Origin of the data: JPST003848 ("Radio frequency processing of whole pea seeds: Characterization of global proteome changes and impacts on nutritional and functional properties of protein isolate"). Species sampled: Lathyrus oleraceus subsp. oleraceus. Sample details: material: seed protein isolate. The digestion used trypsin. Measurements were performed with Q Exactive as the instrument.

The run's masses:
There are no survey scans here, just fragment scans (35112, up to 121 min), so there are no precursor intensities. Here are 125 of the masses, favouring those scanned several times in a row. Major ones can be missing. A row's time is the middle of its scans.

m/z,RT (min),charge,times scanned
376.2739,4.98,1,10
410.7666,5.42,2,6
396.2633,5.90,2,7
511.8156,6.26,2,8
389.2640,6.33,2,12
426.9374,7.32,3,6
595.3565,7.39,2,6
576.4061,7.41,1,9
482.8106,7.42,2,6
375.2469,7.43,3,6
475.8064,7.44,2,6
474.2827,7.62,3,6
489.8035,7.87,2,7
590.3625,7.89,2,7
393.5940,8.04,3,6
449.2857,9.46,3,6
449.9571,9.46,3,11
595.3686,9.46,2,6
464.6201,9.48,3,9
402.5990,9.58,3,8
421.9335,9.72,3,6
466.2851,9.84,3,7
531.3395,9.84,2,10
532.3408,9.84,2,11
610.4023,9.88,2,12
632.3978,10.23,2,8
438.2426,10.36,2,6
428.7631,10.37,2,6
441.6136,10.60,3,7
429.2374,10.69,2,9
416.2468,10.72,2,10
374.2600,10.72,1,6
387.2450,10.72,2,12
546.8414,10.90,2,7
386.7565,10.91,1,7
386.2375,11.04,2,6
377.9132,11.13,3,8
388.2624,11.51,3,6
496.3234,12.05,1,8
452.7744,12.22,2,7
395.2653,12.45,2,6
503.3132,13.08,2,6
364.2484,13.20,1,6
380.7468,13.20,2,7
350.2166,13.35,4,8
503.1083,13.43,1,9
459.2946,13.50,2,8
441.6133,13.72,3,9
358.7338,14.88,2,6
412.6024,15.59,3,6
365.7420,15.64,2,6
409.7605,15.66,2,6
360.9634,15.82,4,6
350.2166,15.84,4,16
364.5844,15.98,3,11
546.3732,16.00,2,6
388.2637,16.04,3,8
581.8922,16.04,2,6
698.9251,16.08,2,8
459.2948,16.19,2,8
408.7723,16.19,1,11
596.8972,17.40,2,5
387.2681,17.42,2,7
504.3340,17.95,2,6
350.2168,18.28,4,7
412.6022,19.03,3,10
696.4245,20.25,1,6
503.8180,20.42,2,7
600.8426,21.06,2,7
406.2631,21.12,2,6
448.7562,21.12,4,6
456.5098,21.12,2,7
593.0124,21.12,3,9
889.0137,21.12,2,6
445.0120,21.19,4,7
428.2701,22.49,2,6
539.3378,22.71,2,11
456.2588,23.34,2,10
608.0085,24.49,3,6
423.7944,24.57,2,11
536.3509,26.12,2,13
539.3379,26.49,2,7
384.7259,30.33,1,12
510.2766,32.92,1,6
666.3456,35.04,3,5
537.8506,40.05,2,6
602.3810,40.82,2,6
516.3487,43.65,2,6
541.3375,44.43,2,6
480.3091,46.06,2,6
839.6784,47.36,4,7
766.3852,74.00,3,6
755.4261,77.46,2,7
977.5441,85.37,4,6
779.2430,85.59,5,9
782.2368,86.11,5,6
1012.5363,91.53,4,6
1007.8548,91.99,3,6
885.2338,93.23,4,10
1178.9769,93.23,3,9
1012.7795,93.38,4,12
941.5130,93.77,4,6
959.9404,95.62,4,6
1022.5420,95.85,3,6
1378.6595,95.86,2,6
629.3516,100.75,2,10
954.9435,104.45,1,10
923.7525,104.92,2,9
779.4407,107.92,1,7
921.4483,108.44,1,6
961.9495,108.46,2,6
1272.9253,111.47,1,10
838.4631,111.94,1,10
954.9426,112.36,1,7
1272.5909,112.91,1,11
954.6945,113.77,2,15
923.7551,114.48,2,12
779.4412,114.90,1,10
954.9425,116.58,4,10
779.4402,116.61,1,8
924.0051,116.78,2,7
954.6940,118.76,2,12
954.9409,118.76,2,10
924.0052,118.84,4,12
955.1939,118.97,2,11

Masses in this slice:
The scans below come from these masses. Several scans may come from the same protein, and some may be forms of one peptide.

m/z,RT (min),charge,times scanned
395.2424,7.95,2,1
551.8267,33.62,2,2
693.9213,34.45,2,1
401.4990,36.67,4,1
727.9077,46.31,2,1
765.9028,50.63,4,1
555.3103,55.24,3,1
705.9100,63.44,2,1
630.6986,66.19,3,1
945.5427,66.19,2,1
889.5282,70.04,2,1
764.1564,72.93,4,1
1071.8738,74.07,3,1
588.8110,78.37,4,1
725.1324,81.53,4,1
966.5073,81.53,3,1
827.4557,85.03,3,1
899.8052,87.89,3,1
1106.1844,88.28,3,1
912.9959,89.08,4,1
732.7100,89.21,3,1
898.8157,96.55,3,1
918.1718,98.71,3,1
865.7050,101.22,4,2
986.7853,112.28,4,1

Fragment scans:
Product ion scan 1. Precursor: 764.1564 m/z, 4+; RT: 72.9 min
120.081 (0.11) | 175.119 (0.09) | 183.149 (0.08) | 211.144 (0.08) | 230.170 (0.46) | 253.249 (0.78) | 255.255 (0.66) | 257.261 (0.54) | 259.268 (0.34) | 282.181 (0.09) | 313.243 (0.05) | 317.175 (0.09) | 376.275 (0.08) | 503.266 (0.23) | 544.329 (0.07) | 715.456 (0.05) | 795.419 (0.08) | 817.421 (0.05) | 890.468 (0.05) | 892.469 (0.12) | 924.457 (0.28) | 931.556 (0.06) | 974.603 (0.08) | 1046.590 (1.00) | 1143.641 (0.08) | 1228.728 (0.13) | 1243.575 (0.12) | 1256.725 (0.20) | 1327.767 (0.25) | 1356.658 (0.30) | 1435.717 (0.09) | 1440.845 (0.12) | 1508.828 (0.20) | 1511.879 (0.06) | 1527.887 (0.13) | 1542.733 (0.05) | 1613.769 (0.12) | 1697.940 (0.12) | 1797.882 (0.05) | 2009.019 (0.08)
Peak annotations:
mz,ion
120.081,immonium F
175.119,y1+
183.149,int. PL-CO
211.144,int. PL
230.170,intact tag
282.181,int. PLA
503.266,b3+
544.329,int. DAK[+229.1629]
795.419,y4+
924.457,y5+
931.556,b5+
1046.590,b6+
1143.641,b7+
1228.728,a8+
1243.575,y8+
1256.725,b8+
1327.767,b9+
1356.658,y9+
1440.845,b10+
1511.879,b11+
1542.733,y11+
1613.769,y12+
1697.940,b13+
1797.882,y14+
Candidate: [+229.1629]-SADAK[+229.1629]DPLALAADLGFDENC[+45.9877]K[+229.1629]R
Estimated probability: 0.90
Source protein: Glucose and ribitol dehydrogenase (KIW84_064039, A0A9D5A5M3)

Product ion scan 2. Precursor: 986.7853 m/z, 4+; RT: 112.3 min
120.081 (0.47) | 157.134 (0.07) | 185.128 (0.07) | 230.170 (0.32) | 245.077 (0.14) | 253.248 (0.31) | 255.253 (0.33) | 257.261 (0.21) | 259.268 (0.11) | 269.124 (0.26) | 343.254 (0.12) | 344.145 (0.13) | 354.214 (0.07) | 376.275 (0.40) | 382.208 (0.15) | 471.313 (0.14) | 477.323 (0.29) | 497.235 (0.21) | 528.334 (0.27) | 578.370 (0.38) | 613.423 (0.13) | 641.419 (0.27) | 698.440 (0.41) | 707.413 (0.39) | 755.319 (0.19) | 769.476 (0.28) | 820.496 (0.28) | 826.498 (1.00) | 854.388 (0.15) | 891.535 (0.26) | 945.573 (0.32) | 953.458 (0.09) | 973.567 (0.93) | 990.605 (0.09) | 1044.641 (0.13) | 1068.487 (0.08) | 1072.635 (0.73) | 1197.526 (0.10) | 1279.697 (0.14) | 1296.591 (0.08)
Peak annotations:
mz,ion
120.081,immonium F
157.134,int. IA-CO
185.128,int. IA
230.170,intact tag
245.077,int. DE
269.124,int. PGN
343.254,b1+
344.145,int. VDE
354.214,y4++
376.275,y1+
382.208,int. PGNL
471.313,b2+
477.323,y2+
497.235,int. PGNLD
528.334,b3+
578.370,y3+
613.423,a4+
641.419,b4+
698.440,b5+
707.413,y4+
769.476,b6+
820.496,y5+
826.498,b7+
891.535,y6+
945.573,a8+
973.567,b8+
990.605,y7+
1044.641,a9+
1072.635,b9+
1279.697,y10+
Candidate: [TMT6plex]-IQGIGAGFVPGNLDEEVVDEVIAISSDVAIETTK[TMT6plex]
Estimated probability: 0.99
Source protein: Cysteine synthase (KIW84_073094, A0A9D4VMZ2)

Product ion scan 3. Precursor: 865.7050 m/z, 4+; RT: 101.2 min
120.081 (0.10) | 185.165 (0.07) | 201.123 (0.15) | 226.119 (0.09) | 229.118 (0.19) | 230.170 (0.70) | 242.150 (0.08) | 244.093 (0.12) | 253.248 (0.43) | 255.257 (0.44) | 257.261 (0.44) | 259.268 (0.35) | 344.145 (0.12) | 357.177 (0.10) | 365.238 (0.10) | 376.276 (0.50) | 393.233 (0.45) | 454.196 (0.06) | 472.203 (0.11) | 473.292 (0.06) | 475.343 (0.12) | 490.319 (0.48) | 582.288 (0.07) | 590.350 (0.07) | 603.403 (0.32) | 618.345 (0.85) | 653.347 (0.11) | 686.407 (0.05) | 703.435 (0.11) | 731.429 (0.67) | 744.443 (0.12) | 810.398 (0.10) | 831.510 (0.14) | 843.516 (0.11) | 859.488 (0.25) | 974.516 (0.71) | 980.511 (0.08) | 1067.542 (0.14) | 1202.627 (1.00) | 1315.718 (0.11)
Peak annotations:
mz,ion
230.170,intact tag
357.177,int. QID
376.276,y1+
590.350,a3+
618.345,b3+
859.488,b5+
974.516,b6+
Candidate: [TMT6plex]-IM[Oxidation]QQIDEDHTLTQLAN[Deamidated]AWLDLSVGGSK[TMT6plex] picked at isotope +1
Estimated probability: 0.25
Next best: [TMT6plex]-IM[Oxidation]QQIDEDHTLTQLANAWLDLSVGGSK[TMT6plex] picked at isotope +2, probability 0.10; [TMT6plex]-IM[Oxidation]QQIDEDHTLTQ[Deamidated]LANAWLDLSVGGSK[TMT6plex] picked at isotope +1, probability 0.05
Source protein: Coatomer subunit epsilon (KIW84_014512, A0A9D5BNB9), if the peptide is right

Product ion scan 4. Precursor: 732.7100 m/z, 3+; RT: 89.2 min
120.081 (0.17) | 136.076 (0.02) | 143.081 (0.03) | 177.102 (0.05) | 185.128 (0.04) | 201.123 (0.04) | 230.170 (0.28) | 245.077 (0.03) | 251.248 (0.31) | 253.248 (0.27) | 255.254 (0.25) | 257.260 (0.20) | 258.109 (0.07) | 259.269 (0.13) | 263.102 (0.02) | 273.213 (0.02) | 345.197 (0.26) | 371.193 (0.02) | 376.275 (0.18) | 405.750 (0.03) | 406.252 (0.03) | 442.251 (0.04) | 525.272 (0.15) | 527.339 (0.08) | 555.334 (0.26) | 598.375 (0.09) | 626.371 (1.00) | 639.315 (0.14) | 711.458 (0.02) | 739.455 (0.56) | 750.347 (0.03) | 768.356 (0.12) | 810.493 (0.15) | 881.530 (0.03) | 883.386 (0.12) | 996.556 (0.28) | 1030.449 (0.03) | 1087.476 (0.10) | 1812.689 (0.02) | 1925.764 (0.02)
Peak annotations:
mz,ion
120.081,immonium F
143.081,int. AA
185.128,int. LA
230.170,intact tag
245.077,int. DE
258.109,int. AAD
263.102,int. FD
345.197,b1+
371.193,int. LAAD
376.275,y1+
442.251,b2+
525.272,y2+
527.339,a3+
555.334,b3+
598.375,a4+
626.371,b4+
639.315,y3+
711.458,a5+
739.455,b5+
750.347,y4-H2O+
768.356,y4+
810.493,b6+
881.530,b7+
883.386,y5+
996.556,b8+
1030.449,y6+
1087.476,y7+
Candidate: [+229.1629]-DPLALAADLGFDENC[+45.9877]K[+229.1629]
Estimated probability: 0.90
Source protein: Glucose and ribitol dehydrogenase (KIW84_064039, A0A9D5A5M3)

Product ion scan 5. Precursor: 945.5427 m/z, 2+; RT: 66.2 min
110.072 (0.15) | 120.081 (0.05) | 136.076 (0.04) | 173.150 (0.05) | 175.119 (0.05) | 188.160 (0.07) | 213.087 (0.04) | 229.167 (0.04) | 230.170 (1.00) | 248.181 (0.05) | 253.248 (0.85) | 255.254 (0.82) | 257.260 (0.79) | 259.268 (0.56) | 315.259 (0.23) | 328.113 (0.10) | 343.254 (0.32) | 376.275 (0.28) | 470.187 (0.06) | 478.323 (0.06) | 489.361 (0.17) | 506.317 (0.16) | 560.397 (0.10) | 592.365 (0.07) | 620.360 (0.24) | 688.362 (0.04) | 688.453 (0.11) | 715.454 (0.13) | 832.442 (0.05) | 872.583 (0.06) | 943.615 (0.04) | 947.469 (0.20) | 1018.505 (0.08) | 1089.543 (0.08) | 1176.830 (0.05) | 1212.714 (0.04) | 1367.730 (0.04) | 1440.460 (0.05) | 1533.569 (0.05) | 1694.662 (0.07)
Peak annotations:
mz,ion
136.076,immonium Y
230.170,intact tag
315.259,a1+
328.113,int. PDD
343.254,b1+
376.275,y1+
470.187,int. PDDAA
478.323,a2+
489.361,y2+
506.317,b2+
560.397,y3+
592.365,a3+
620.360,b3+
688.453,y4+
832.442,b5+
872.583,y6+
943.615,y7+
947.469,b6+
1018.505,b7+
1089.543,b8+
1367.730,y11-NH3+
Candidate: [TMT6plex]-LYNPDDAALQALK[TMT6plex]
Estimated probability: 0.99
Source protein: glucan endo-1,3-beta-D-glucosidase (KIW84_074120, A0A9D4VQH9)

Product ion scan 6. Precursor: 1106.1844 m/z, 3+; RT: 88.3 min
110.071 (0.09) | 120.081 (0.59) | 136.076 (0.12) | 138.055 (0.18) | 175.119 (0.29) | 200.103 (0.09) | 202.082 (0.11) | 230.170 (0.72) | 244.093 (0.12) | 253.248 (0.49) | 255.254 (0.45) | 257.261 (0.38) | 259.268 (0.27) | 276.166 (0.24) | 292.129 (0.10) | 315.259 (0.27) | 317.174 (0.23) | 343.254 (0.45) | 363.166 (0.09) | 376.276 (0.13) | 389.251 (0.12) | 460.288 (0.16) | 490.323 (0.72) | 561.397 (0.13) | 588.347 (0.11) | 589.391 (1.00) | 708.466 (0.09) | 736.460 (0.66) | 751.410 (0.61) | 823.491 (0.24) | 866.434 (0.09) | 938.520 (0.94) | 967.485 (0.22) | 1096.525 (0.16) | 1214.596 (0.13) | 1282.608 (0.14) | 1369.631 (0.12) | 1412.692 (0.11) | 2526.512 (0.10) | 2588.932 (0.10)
Peak annotations:
mz,ion
120.081,immonium F
136.076,immonium Y
175.119,y1+
200.103,int. QA
202.082,int. NS
230.170,intact tag
244.093,int. DQ
276.166,y2+
292.129,int. YQ
315.259,a1+
343.254,b1+
363.166,int. YQA
389.251,y3+
460.288,y4+
490.323,b2+
561.397,a3+
588.347,y5+
589.391,b3+
708.466,a4+
736.460,b4+
751.410,y6+
823.491,b5+
866.434,y7+
938.520,b6+
967.485,y8+
1096.525,y9+
1214.596,b8+
1282.608,y10+
1369.631,y11+
1412.692,b10-CH4SO+
Candidate: [TMT6plex]-IFVFSDM[Oxidation]EFDQASANSWETDYQAITR
Estimated probability: 0.99
Source protein: Plant/T31B5-30 protein (KIW84_023854, A0A9D5BCE7)

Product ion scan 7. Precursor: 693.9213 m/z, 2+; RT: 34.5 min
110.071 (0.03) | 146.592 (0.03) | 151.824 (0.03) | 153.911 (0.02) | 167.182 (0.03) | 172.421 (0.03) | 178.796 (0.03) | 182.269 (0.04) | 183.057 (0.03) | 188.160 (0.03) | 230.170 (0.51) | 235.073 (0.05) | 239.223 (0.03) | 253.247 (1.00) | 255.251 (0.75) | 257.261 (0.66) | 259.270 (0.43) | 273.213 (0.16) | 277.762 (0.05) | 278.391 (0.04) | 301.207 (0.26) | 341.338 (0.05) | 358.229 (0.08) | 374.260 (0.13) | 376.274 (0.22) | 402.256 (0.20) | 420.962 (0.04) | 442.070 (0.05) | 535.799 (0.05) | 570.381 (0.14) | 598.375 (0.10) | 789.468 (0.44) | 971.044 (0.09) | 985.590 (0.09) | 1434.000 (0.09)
Peak annotations:
mz,ion
230.170,intact tag
273.213,a1+
301.207,b1+
374.260,a2+
376.274,y1+
402.256,b2+
570.381,a4+
598.375,b4+
789.468,y5+
985.590,y7+
Candidate: [TMT6plex]-ATPVPSTQK[TMT6plex]
Estimated probability: 0.95
Source protein: Plant/T31B5-30 protein (KIW84_023854, A0A9D5BCE7)

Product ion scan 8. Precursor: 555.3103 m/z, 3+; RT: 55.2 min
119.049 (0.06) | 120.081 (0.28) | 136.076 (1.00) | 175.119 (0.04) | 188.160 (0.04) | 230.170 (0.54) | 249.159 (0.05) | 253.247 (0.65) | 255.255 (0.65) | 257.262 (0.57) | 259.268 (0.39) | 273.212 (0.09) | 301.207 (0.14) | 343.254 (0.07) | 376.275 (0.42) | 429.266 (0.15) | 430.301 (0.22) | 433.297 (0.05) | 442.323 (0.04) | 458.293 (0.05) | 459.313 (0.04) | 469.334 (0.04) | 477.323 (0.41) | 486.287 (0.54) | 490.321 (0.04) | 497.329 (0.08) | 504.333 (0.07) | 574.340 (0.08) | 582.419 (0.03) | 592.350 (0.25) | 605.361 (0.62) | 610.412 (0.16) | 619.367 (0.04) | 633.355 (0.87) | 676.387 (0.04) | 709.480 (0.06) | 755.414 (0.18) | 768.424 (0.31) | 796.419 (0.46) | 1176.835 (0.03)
Peak annotations:
mz,ion
120.081,immonium F
136.076,immonium Y
230.170,intact tag
273.212,a1+
301.207,b1+
376.275,y1+
429.266,b2+
458.293,a3+
459.313,y2-H2O+
477.323,y2+
486.287,b3+
574.340,y3-H2O+
592.350,y3+
605.361,a4+
633.355,b4+
755.414,y4+
768.424,a5+
796.419,b5+
Candidate: [TMT6plex]-AQGFYIYDTK[TMT6plex]
Estimated probability: 0.99
Source protein: Disease resistance response protein 206 (PI206, P13240)

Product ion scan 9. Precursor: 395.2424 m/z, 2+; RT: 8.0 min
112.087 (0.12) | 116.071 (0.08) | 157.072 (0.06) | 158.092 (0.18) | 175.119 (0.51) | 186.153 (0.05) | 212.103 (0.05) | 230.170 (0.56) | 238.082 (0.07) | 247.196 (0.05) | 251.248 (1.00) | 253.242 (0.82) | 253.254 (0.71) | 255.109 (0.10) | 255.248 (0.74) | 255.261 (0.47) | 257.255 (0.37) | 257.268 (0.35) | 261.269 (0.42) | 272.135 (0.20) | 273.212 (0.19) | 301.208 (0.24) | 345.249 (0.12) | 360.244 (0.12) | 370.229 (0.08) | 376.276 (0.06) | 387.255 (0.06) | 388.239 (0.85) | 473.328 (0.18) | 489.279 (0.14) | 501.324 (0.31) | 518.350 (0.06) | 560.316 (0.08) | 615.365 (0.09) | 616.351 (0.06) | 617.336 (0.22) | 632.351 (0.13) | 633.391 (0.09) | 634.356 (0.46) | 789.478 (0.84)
Peak annotations: -
Candidate: unassigned

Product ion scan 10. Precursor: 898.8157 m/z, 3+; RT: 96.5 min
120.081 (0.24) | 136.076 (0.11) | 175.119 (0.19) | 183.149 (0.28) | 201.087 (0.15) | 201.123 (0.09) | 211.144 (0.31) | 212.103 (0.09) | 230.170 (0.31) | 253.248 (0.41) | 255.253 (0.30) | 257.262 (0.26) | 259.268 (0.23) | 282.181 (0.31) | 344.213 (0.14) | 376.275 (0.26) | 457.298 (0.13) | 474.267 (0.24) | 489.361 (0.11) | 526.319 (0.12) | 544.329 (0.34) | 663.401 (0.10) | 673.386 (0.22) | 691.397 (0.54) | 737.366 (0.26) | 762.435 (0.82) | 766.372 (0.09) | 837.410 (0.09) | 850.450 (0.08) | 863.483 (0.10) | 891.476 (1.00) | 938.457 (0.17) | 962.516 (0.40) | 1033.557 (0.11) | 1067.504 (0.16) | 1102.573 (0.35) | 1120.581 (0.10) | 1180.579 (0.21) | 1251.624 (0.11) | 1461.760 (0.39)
Peak annotations:
mz,ion
120.081,immonium F
136.076,immonium Y
175.119,y1+
183.149,int. LP-CO
201.087,int. AE
201.123,int. LS
211.144,int. LP
230.170,intact tag
282.181,int. PLA
344.213,b1+
457.298,b2+
474.267,y4+
526.319,b3-H2O+
544.329,b3+
663.401,a4+
673.386,b4-H2O+
691.397,b4+
762.435,b5+
766.372,y6+
837.410,y7+
863.483,a6+
891.476,b6+
938.457,y8+
962.516,b7+
1033.557,b8+
1067.504,y9+
1102.573,b9-H2O+
1120.581,b9+
1180.579,y10+
1251.624,y11+
1461.760,y13+
Candidate: [TMT6plex]-NLSFAEAASLPLAIETAYEGLER
Estimated probability: 0.99
Source protein: Enoyl reductase (ER) domain-containing protein (KIW84_034988, A0A9D4XZV7)

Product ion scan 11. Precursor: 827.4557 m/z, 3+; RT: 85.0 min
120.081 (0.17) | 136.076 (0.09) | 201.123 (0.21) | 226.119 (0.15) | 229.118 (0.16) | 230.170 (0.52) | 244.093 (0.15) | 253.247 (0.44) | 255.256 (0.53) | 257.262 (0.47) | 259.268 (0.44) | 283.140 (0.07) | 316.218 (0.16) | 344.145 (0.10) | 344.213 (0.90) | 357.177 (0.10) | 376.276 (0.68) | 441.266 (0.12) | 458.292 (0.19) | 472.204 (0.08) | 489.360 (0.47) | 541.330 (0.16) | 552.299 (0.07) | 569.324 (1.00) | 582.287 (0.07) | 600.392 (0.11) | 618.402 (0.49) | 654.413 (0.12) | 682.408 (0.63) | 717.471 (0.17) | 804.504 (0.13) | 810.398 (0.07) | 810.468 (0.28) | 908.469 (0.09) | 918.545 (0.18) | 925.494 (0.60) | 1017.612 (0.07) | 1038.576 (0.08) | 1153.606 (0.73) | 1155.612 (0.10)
Peak annotations: -
Candidate: no confident match

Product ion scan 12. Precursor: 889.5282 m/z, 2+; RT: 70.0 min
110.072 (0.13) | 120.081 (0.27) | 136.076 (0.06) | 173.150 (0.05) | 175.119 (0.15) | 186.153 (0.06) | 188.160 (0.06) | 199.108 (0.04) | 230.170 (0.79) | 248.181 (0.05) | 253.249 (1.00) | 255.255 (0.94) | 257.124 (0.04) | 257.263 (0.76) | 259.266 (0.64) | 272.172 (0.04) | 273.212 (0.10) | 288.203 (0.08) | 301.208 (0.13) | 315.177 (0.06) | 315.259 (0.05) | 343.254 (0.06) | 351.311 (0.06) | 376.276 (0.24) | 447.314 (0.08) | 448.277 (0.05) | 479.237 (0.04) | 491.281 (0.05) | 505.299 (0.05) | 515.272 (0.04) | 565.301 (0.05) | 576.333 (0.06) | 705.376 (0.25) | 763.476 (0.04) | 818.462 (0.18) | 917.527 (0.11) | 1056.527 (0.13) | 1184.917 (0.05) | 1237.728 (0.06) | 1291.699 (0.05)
Peak annotations:
mz,ion
120.081,immonium F
230.170,intact tag
273.212,a1+
301.208,b1+
376.276,y1+
447.314,y2+
448.277,b2+
505.299,b3+
576.333,b4+
705.376,b5+
818.462,b6+
917.527,b7+
Candidate: [TMT6plex]-AFGAELVLTEAAK[TMT6plex]
Estimated probability: 0.99
Source protein: Cysteine synthase (KIW84_073094, A0A9D4VMZ2)

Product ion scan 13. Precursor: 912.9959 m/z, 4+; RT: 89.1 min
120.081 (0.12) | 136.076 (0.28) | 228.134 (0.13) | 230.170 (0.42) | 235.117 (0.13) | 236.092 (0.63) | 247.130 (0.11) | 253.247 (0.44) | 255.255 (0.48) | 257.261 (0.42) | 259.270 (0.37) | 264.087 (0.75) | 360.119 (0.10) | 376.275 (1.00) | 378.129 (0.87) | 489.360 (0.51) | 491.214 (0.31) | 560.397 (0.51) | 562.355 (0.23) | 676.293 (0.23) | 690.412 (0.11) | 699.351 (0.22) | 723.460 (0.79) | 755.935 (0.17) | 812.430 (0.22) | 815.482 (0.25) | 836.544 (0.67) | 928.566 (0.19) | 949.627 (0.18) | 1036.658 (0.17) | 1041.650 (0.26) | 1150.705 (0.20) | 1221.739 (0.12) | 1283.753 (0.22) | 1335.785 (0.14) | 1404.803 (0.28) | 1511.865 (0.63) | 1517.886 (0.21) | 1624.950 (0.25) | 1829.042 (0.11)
Peak annotations:
mz,ion
230.170,intact tag
376.275,y1+
562.355,y2+
690.412,y3+
815.482,b7+
928.566,b8+
1041.650,b9+
1404.803,b12+
1517.886,b13+
1829.042,b16-H2O+
Candidate: [TMT6plex]-TTIAAGALLPHEIIESLGDGDGGEVAELQWK[TMT6plex]
Estimated probability: 0.90
Source protein: Plant/T31B5-30 protein (KIW84_023854, A0A9D5BCE7)

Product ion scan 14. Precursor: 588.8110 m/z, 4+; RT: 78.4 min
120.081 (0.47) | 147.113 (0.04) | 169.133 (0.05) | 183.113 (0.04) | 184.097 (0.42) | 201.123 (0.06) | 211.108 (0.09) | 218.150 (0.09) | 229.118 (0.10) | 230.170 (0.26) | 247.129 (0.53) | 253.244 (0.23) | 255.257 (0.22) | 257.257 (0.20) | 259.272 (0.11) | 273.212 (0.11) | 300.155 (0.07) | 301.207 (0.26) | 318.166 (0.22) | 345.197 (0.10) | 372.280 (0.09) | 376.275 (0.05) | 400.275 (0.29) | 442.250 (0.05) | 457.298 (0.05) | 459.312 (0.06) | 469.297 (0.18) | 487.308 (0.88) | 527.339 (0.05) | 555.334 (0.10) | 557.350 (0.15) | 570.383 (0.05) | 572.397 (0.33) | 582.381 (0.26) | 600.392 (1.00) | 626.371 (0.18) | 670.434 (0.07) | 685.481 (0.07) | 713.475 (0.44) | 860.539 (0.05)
Relative to scan 4, the neutral mass is about 156.11 Da heavier. The peaks in common include that scan's b1+, b2+, b3+ and b4+.
Peak annotations:
mz,ion
120.081,immonium F
230.170,intact tag
345.197,b1+
442.250,b2+
527.339,a3+
555.334,b3+
626.371,b4+
Candidate: [+229.1629]-DPLALAADLGFDENC[+45.9877]K[+229.1629]R
Estimated probability: 0.90
Source protein: Glucose and ribitol dehydrogenase (KIW84_064039, A0A9D5A5M3)

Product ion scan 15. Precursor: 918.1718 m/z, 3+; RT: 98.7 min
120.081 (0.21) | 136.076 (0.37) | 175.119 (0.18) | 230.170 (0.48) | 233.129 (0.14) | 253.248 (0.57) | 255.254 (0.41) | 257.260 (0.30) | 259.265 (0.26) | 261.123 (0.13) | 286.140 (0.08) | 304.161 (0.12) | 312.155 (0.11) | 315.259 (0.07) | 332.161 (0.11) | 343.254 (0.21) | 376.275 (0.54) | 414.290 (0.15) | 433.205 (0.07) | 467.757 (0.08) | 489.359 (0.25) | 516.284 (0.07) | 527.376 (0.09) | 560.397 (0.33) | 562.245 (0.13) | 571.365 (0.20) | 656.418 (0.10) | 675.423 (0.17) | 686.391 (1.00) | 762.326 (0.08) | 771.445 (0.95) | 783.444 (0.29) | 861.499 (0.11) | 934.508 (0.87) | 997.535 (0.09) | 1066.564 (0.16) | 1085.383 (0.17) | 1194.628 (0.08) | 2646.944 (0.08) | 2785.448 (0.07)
Peak annotations:
mz,ion
136.076,immonium Y
230.170,intact tag
233.129,int. YP-CO
261.123,int. YP
286.140,int. AVD
315.259,a1+
332.161,int. PYA
343.254,b1+
376.275,y1+
414.290,b2+
489.359,y2+
527.376,b3+
560.397,y3+
656.418,b4+
675.423,y4+
771.445,b5+
861.499,y5+
934.508,b6+
1194.628,b8+
Candidate: [TMT6plex]-LAIEDYPYAVDGLEIWDAIK[TMT6plex]
Estimated probability: 0.99
Source protein: Lipoxygenase (lox1:Ps:7, Q9FEQ3)

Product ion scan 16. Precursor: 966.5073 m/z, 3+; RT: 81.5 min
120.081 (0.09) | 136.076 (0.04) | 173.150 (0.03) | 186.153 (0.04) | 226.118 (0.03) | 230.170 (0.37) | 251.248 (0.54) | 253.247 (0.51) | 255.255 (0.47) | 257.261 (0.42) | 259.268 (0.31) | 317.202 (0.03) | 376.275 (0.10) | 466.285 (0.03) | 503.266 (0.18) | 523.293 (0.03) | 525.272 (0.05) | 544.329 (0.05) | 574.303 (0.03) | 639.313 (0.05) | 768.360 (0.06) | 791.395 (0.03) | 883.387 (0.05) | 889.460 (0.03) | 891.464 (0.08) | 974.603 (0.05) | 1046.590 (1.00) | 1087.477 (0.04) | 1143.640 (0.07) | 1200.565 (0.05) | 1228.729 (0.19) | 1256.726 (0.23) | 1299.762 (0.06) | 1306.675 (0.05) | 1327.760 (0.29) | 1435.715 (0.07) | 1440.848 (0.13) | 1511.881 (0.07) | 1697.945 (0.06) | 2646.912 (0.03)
Against scan 1, the neutral mass is about 156.10 Da lighter. Shared peaks include scan 1's b3+, b6+, b7+, b8+, b9+, b10+, b11+ and b13+. Moved by the same mass: scan 1's y4+ to 639.313 (y3+ here), y5+ to 768.360 (y4+ here), y8+ to 1087.477 (y7+ here), y9+ to 1200.565 (y8+ here).
Peak annotations:
mz,ion
120.081,immonium F
230.170,intact tag
317.202,b1+
376.275,y1+
466.285,b5++
503.266,b3+
525.272,y2+
544.329,int. DAK[+229.1629]
574.303,b4+
639.313,y3+
768.360,y4+
883.387,y5+
1046.590,b6+
1087.477,y7+
1143.640,b7+
1200.565,y8+
1228.729,a8+
1256.726,b8+
1299.762,a9+
1327.760,b9+
1440.848,b10+
1511.881,b11+
1697.945,b13+
Candidate: [+229.1629]-SADAK[+229.1629]DPLALAADLGFDENC[+45.9877]K[+229.1629]
Estimated probability: 0.90
Source protein: Glucose and ribitol dehydrogenase (KIW84_064039, A0A9D5A5M3)

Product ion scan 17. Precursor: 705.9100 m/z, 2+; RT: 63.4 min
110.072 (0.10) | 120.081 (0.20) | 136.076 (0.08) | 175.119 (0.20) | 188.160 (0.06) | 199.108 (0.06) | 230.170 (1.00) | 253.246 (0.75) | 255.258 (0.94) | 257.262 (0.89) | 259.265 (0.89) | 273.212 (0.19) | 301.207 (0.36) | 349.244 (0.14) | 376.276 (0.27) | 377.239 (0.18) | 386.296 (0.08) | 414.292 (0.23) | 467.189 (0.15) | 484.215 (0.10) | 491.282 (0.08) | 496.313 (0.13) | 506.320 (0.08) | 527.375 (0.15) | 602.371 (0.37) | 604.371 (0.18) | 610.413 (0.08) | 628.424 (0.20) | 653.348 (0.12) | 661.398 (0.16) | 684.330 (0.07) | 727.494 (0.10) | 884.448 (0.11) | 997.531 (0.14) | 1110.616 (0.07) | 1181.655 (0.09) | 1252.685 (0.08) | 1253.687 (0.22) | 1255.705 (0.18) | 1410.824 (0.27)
Peak annotations: -
Candidate: none found

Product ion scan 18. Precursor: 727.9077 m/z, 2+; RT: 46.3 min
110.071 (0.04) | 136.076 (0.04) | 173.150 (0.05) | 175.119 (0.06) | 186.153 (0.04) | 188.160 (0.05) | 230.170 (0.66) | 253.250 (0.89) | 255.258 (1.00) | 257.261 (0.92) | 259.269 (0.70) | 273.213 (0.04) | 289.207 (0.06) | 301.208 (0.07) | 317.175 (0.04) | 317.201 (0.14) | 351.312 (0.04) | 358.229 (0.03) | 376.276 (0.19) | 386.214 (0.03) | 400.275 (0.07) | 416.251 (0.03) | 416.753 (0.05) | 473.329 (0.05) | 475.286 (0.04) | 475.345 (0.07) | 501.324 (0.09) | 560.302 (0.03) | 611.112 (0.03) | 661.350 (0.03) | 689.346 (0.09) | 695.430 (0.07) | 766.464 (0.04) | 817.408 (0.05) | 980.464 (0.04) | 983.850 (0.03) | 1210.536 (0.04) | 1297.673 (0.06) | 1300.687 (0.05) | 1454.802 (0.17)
Peak annotations:
mz,ion
136.076,immonium Y
230.170,intact tag
289.207,a1+
317.201,b1+
376.276,y1+
475.286,a2+
475.345,y2+
560.302,b3+
661.350,a4+
689.346,b4+
695.430,y4+
766.464,y5+
817.408,b6+
980.464,b7+
1454.802,prec+
Candidate: [TMT6plex]-SWGEAGYVK[TMT6plex]
Estimated probability: 0.90
Source protein: Cysteine protease rd21b (KIW84_051436, A0A9D4WK53)

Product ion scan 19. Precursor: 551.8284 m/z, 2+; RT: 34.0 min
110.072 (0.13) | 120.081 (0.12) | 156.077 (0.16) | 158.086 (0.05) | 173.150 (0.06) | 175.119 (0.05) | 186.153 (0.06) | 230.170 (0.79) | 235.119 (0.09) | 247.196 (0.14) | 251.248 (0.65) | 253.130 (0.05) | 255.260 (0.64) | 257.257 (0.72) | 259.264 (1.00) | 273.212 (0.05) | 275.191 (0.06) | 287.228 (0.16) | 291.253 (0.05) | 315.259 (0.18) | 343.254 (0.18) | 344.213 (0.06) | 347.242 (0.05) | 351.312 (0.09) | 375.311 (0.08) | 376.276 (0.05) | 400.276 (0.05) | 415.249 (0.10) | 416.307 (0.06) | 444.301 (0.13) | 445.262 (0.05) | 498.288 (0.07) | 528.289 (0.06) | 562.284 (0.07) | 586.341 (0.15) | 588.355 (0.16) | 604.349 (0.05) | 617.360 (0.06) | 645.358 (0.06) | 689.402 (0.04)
Peak annotations:
mz,ion
175.119,y1+
230.170,intact tag
315.259,a1+
343.254,b1+
444.301,y3+
588.355,y5+
Candidate: [TMT6plex]-LDGSGLRR
Estimated probability: 0.30
Next best: [TMT6plex]-GLDSVNIR, probability 0.05
Source protein: Uncharacterized protein (KIW84_061269, A0A9D4W525), if the peptide is right

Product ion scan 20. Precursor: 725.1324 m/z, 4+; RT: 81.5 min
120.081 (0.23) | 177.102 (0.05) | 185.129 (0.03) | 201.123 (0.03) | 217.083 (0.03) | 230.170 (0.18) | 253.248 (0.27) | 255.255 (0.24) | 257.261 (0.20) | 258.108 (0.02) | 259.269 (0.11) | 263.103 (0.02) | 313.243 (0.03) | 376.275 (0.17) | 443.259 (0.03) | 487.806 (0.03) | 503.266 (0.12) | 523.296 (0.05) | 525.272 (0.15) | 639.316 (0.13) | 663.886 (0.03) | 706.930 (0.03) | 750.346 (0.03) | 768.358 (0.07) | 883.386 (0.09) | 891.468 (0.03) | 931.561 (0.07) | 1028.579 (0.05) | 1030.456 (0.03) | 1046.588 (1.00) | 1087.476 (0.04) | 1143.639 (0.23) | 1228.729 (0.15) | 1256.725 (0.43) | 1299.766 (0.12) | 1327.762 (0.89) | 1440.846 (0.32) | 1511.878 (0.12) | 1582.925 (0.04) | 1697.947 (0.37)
The same neutral mass as scan 16, at another charge and at about the same time. Recurring here: scan 16's b11+, b13+, y1+, y2+, y3+, y4+, y5+ and y7+.
Peak annotations:
mz,ion
120.081,immonium F
185.129,int. LA
230.170,intact tag
258.108,int. ADA
263.103,int. FD
376.275,y1+
503.266,b3+
525.272,y2+
639.316,y3+
750.346,y4-H2O+
768.358,y4+
883.386,y5+
931.561,b5+
1028.579,b6-H2O+
1030.456,y6+
1046.588,b6+
1087.476,y7+
1143.639,b7+
1228.729,a8+
1256.725,b8+
1299.766,a9+
1327.762,b9+
1440.846,b10+
1511.878,b11+
1582.925,b12+
1697.947,b13+
Candidate: [+229.1629]-SADAK[+229.1629]DPLALAADLGFDENC[+45.9877]K[+229.1629]
Estimated probability: 0.90
Source protein: Glucose and ribitol dehydrogenase (KIW84_064039, A0A9D5A5M3)

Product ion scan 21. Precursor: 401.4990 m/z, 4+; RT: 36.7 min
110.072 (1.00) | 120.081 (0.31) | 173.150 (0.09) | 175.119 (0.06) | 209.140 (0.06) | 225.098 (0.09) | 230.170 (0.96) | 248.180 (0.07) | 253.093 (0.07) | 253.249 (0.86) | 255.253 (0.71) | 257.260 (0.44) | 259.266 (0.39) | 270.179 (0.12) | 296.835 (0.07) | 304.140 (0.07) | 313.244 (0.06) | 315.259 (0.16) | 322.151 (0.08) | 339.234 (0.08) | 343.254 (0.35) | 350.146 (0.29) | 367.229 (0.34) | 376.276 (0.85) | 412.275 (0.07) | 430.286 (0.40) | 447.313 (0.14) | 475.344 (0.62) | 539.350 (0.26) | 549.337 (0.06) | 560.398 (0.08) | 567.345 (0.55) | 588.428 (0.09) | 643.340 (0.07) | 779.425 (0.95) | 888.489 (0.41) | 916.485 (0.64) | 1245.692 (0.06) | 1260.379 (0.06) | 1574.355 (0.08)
Peak annotations:
mz,ion
110.072,immonium H
225.098,int. SH
230.170,intact tag
253.093,int. DH
304.140,int. SHP-H2O
315.259,a1+
322.151,int. SHP
343.254,b1+
350.146,int. HPD
376.276,y1+
412.275,b2-H2O+
430.286,b2+
475.344,y2+
539.350,a3+
549.337,b3-H2O+
567.345,b3+
588.428,y3+
779.425,b5+
888.489,a6+
916.485,b6+
Candidate: [TMT6plex]-LSHPDHVLVK[TMT6plex]
Estimated probability: 0.99
Source protein: Coatomer subunit epsilon (KIW84_014512, A0A9D5BNB9)

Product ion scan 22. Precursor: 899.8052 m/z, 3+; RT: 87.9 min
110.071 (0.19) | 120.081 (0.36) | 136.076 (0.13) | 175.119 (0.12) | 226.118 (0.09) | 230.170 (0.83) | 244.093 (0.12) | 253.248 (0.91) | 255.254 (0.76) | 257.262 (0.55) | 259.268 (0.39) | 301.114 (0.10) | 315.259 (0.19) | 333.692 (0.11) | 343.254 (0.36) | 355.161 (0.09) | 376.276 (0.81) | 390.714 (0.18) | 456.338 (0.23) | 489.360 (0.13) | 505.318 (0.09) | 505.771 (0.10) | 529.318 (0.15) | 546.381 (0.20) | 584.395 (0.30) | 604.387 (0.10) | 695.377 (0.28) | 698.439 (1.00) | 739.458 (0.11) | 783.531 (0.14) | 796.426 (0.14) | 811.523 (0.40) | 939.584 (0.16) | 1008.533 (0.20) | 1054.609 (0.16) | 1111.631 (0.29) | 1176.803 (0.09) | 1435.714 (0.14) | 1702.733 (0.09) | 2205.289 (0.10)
Peak annotations:
mz,ion
120.081,immonium F
230.170,intact tag
244.093,int. QD
301.114,int. QDG
315.259,a1+
343.254,b1+
376.276,y1+
456.338,b2+
489.360,y2+
546.381,y3+
584.395,b3+
695.377,y4+
698.439,b4+
783.531,a5+
796.426,y5+
811.523,b5+
939.584,b6+
1054.609,b7+
1111.631,b8+
Candidate: [+229.1629]-ILQNIQDGVFDVSNETC[+45.9877]GIK[+229.1629]
Estimated probability: 0.90
Source protein: Ras- protein RABB1c (KIW84_012116, A0A9D5BGP7)

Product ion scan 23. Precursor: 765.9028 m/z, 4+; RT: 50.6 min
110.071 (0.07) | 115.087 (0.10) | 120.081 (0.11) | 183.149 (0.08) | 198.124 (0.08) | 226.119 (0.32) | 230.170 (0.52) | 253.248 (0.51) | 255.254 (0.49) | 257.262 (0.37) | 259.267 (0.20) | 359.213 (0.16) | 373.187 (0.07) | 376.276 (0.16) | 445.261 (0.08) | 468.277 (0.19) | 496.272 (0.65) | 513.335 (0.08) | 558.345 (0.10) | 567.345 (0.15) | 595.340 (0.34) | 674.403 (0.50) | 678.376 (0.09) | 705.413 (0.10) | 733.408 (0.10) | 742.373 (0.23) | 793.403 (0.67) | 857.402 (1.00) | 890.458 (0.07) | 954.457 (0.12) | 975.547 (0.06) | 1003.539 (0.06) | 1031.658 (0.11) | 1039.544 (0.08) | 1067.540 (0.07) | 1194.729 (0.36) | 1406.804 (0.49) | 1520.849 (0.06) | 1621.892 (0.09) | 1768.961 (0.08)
Peak annotations:
mz,ion
110.071,immonium H
120.081,immonium F
198.124,int. PQ-CO
226.119,int. PQ
230.170,intact tag
359.213,b1+
373.187,int. PQF
376.276,y1+
468.277,a2+
496.272,b2+
567.345,a3+
595.340,b3+
674.403,y4+
678.376,b4-CH4SO+
705.413,int. YK[TMT6plex]PS
733.408,int. PDYK[TMT6plex]
742.373,b4+
793.403,b5-CH4SO+
857.402,b5+
890.458,b6-CH4SO+
954.457,b6+
1003.539,b7-CH4SO+
1031.658,y5+
1039.544,a7+
1067.540,b7+
1194.729,y6+
1406.804,y8+
1520.849,y9+
1621.892,y10+
1768.961,y11+
Candidate: [TMT6plex]-EHVM[Oxidation]DPLPQFTNPDYK[TMT6plex]PSNK[TMT6plex]
Estimated probability: 0.90
Source protein: Glucose and ribitol dehydrogenase (KIW84_064039, A0A9D5A5M3)

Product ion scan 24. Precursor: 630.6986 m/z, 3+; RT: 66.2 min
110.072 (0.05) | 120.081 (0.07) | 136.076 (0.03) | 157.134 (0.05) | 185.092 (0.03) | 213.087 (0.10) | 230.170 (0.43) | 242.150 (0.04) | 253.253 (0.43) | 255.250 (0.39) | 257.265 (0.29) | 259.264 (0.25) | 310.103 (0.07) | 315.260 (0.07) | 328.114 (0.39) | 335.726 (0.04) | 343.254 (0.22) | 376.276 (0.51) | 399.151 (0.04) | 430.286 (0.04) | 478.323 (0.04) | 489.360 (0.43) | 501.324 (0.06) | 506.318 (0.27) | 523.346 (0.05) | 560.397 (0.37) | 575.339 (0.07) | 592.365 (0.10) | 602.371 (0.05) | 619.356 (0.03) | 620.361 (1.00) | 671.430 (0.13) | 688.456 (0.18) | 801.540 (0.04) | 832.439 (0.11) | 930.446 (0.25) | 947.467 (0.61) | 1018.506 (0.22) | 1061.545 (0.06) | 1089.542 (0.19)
Same neutral mass as scan 5, at another charge and at about the same time. Recurring here: scan 5's b5+, b6+, b7+, b8+, y1+, y2+, y3+ and y4+.
Peak annotations:
mz,ion
136.076,immonium Y
185.092,int. PD-CO
213.087,int. PD
230.170,intact tag
242.150,int. LQ
315.260,a1+
328.114,int. PDD
343.254,b1+
376.276,y1+
399.151,int. PDDA
478.323,a2+
489.360,y2+
506.318,b2+
560.397,y3+
592.365,a3+
620.361,b3+
671.430,y4-NH3+
688.456,y4+
801.540,y5+
832.439,b5+
930.446,b6-NH3+
947.467,b6+
1018.506,b7+
1061.545,a8+
1089.542,b8+
Candidate: [TMT6plex]-LYNPDDAALQALK[TMT6plex]
Estimated probability: 0.99
Source protein: glucan endo-1,3-beta-D-glucosidase (KIW84_074120, A0A9D4VQH9)

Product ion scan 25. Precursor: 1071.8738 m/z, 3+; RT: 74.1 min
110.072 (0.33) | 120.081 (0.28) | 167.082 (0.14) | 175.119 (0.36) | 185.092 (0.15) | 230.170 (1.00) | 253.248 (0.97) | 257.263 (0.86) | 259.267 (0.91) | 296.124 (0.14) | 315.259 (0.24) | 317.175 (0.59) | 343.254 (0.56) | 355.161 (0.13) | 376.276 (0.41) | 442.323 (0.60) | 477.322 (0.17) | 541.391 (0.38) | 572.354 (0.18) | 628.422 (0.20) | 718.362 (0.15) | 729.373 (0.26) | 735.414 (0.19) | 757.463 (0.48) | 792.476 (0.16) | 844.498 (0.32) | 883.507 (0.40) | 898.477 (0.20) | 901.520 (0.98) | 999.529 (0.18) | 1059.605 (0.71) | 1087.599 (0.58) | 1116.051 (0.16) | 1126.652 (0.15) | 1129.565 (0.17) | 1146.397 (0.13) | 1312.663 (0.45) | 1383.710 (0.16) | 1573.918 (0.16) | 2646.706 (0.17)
Peak annotations:
mz,ion
167.082,int. PS-H2O
175.119,y1+
185.092,int. PS
230.170,intact tag
315.259,a1+
343.254,b1+
442.323,b2+
541.391,b3+
572.354,y5+
628.422,b4+
735.414,y6+
757.463,b5+
844.498,b6+
883.507,b7-H2O+
898.477,y7+
901.520,b7+
999.529,y8+
1059.605,a8+
1087.599,b8+
1312.663,y12+
1383.710,y13+
Candidate: [TMT6plex]-IVVSESGWPSEGGTGASAGNAATYYGNLIR
Estimated probability: 0.99
Source protein: glucan endo-1,3-beta-D-glucosidase (KIW84_074120, A0A9D4VQH9)

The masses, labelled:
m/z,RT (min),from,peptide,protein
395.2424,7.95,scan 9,no label,-
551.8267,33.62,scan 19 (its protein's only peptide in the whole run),[TMT6plex]-LDGSGLRR (only a guess),"Uncharacterized protein (A0A9D4W525), if the peptide is right (rests on one peptide)"
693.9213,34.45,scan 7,[TMT6plex]-ATPVPSTQK[TMT6plex],Plant/T31B5-30 protein (A0A9D5BCE7)
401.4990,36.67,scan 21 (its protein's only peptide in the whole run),[TMT6plex]-LSHPDHVLVK[TMT6plex],Coatomer subunit epsilon (A0A9D5BNB9) (rests on one peptide)
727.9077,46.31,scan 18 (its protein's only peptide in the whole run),[TMT6plex]-SWGEAGYVK[TMT6plex],Cysteine protease rd21b (A0A9D4WK53) (rests on one peptide)
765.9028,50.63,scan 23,[TMT6plex]-EHVM[Oxidation]DPLPQFTNPDYK[TMT6plex]PSNK[TMT6plex],Glucose and ribitol dehydrogenase (A0A9D5A5M3)
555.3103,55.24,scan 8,[TMT6plex]-AQGFYIYDTK[TMT6plex],PI206
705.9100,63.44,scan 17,no label,-
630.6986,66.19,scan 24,[TMT6plex]-LYNPDDAALQALK[TMT6plex],"glucan endo-1,3-beta-D-glucosidase (A0A9D4VQH9)"
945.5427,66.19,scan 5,[TMT6plex]-LYNPDDAALQALK[TMT6plex],"glucan endo-1,3-beta-D-glucosidase (A0A9D4VQH9)"
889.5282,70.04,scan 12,[TMT6plex]-AFGAELVLTEAAK[TMT6plex],Cysteine synthase (A0A9D4VMZ2)
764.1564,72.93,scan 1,[+229.1629]-SADAK[+229.1629]DPLALAADLGFDENC[+45.9877]K[+229.1629]R,Glucose and ribitol dehydrogenase (A0A9D5A5M3)
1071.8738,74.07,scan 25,[TMT6plex]-IVVSESGWPSEGGTGASAGNAATYYGNLIR,"glucan endo-1,3-beta-D-glucosidase (A0A9D4VQH9)"
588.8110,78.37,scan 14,[+229.1629]-DPLALAADLGFDENC[+45.9877]K[+229.1629]R,Glucose and ribitol dehydrogenase (A0A9D5A5M3)
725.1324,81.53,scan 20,[+229.1629]-SADAK[+229.1629]DPLALAADLGFDENC[+45.9877]K[+229.1629],Glucose and ribitol dehydrogenase (A0A9D5A5M3)
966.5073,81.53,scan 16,[+229.1629]-SADAK[+229.1629]DPLALAADLGFDENC[+45.9877]K[+229.1629],Glucose and ribitol dehydrogenase (A0A9D5A5M3)
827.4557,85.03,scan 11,no label,-
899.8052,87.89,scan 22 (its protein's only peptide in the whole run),[+229.1629]-ILQNIQDGVFDVSNETC[+45.9877]GIK[+229.1629],Ras- protein RABB1c (A0A9D5BGP7) (rests on one peptide)
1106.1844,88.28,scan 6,[TMT6plex]-IFVFSDM[Oxidation]EFDQASANSWETDYQAITR,Plant/T31B5-30 protein (A0A9D5BCE7)
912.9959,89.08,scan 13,[TMT6plex]-TTIAAGALLPHEIIESLGDGDGGEVAELQWK[TMT6plex],Plant/T31B5-30 protein (A0A9D5BCE7)
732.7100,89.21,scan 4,[+229.1629]-DPLALAADLGFDENC[+45.9877]K[+229.1629],Glucose and ribitol dehydrogenase (A0A9D5A5M3)
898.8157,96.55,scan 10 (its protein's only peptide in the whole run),[TMT6plex]-NLSFAEAASLPLAIETAYEGLER,Enoyl reductase (ER) domain-containing protein (A0A9D4XZV7) (rests on one peptide)
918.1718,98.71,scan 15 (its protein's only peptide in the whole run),[TMT6plex]-LAIEDYPYAVDGLEIWDAIK[TMT6plex],lox1:Ps:7 (rests on one peptide)
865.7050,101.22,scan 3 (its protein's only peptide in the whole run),[TMT6plex]-IM[Oxidation]QQIDEDHTLTQLAN[Deamidated]AWLDLSVGGSK[TMT6plex] picked at isotope +1 (only a guess),"Coatomer subunit epsilon (A0A9D5BNB9), if the peptide is right (rests on one peptide)"
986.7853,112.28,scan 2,[TMT6plex]-IQGIGAGFVPGNLDEEVVDEVIAISSDVAIETTK[TMT6plex],Cysteine synthase (A0A9D4VMZ2)

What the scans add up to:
- Scans 1, 4, 14, 16, 20 and 23: 5 peptides of Glucose and ribitol dehydrogenase (KIW84_064039, A0A9D5A5M3). These scans cover residues 124-143 and 198-219 of its 397 residues.
- Scans 2 and 12: 2 peptides of Cysteine synthase (KIW84_073094, A0A9D4VMZ2). These scans cover residues 174-186 and 286-319 of its 385 residues.
- Scans 5, 24 and 25: 2 peptides of glucan endo-1,3-beta-D-glucosidase (KIW84_074120, A0A9D4VQH9). These scans cover residues 56-68 and 250-279 of its 331 residues.
- Scans 6, 7 and 13: 3 peptides of Plant/T31B5-30 protein (KIW84_023854, A0A9D5BCE7). These scans cover residues 427-457, 569-594 and 618-626 of its 671 residues.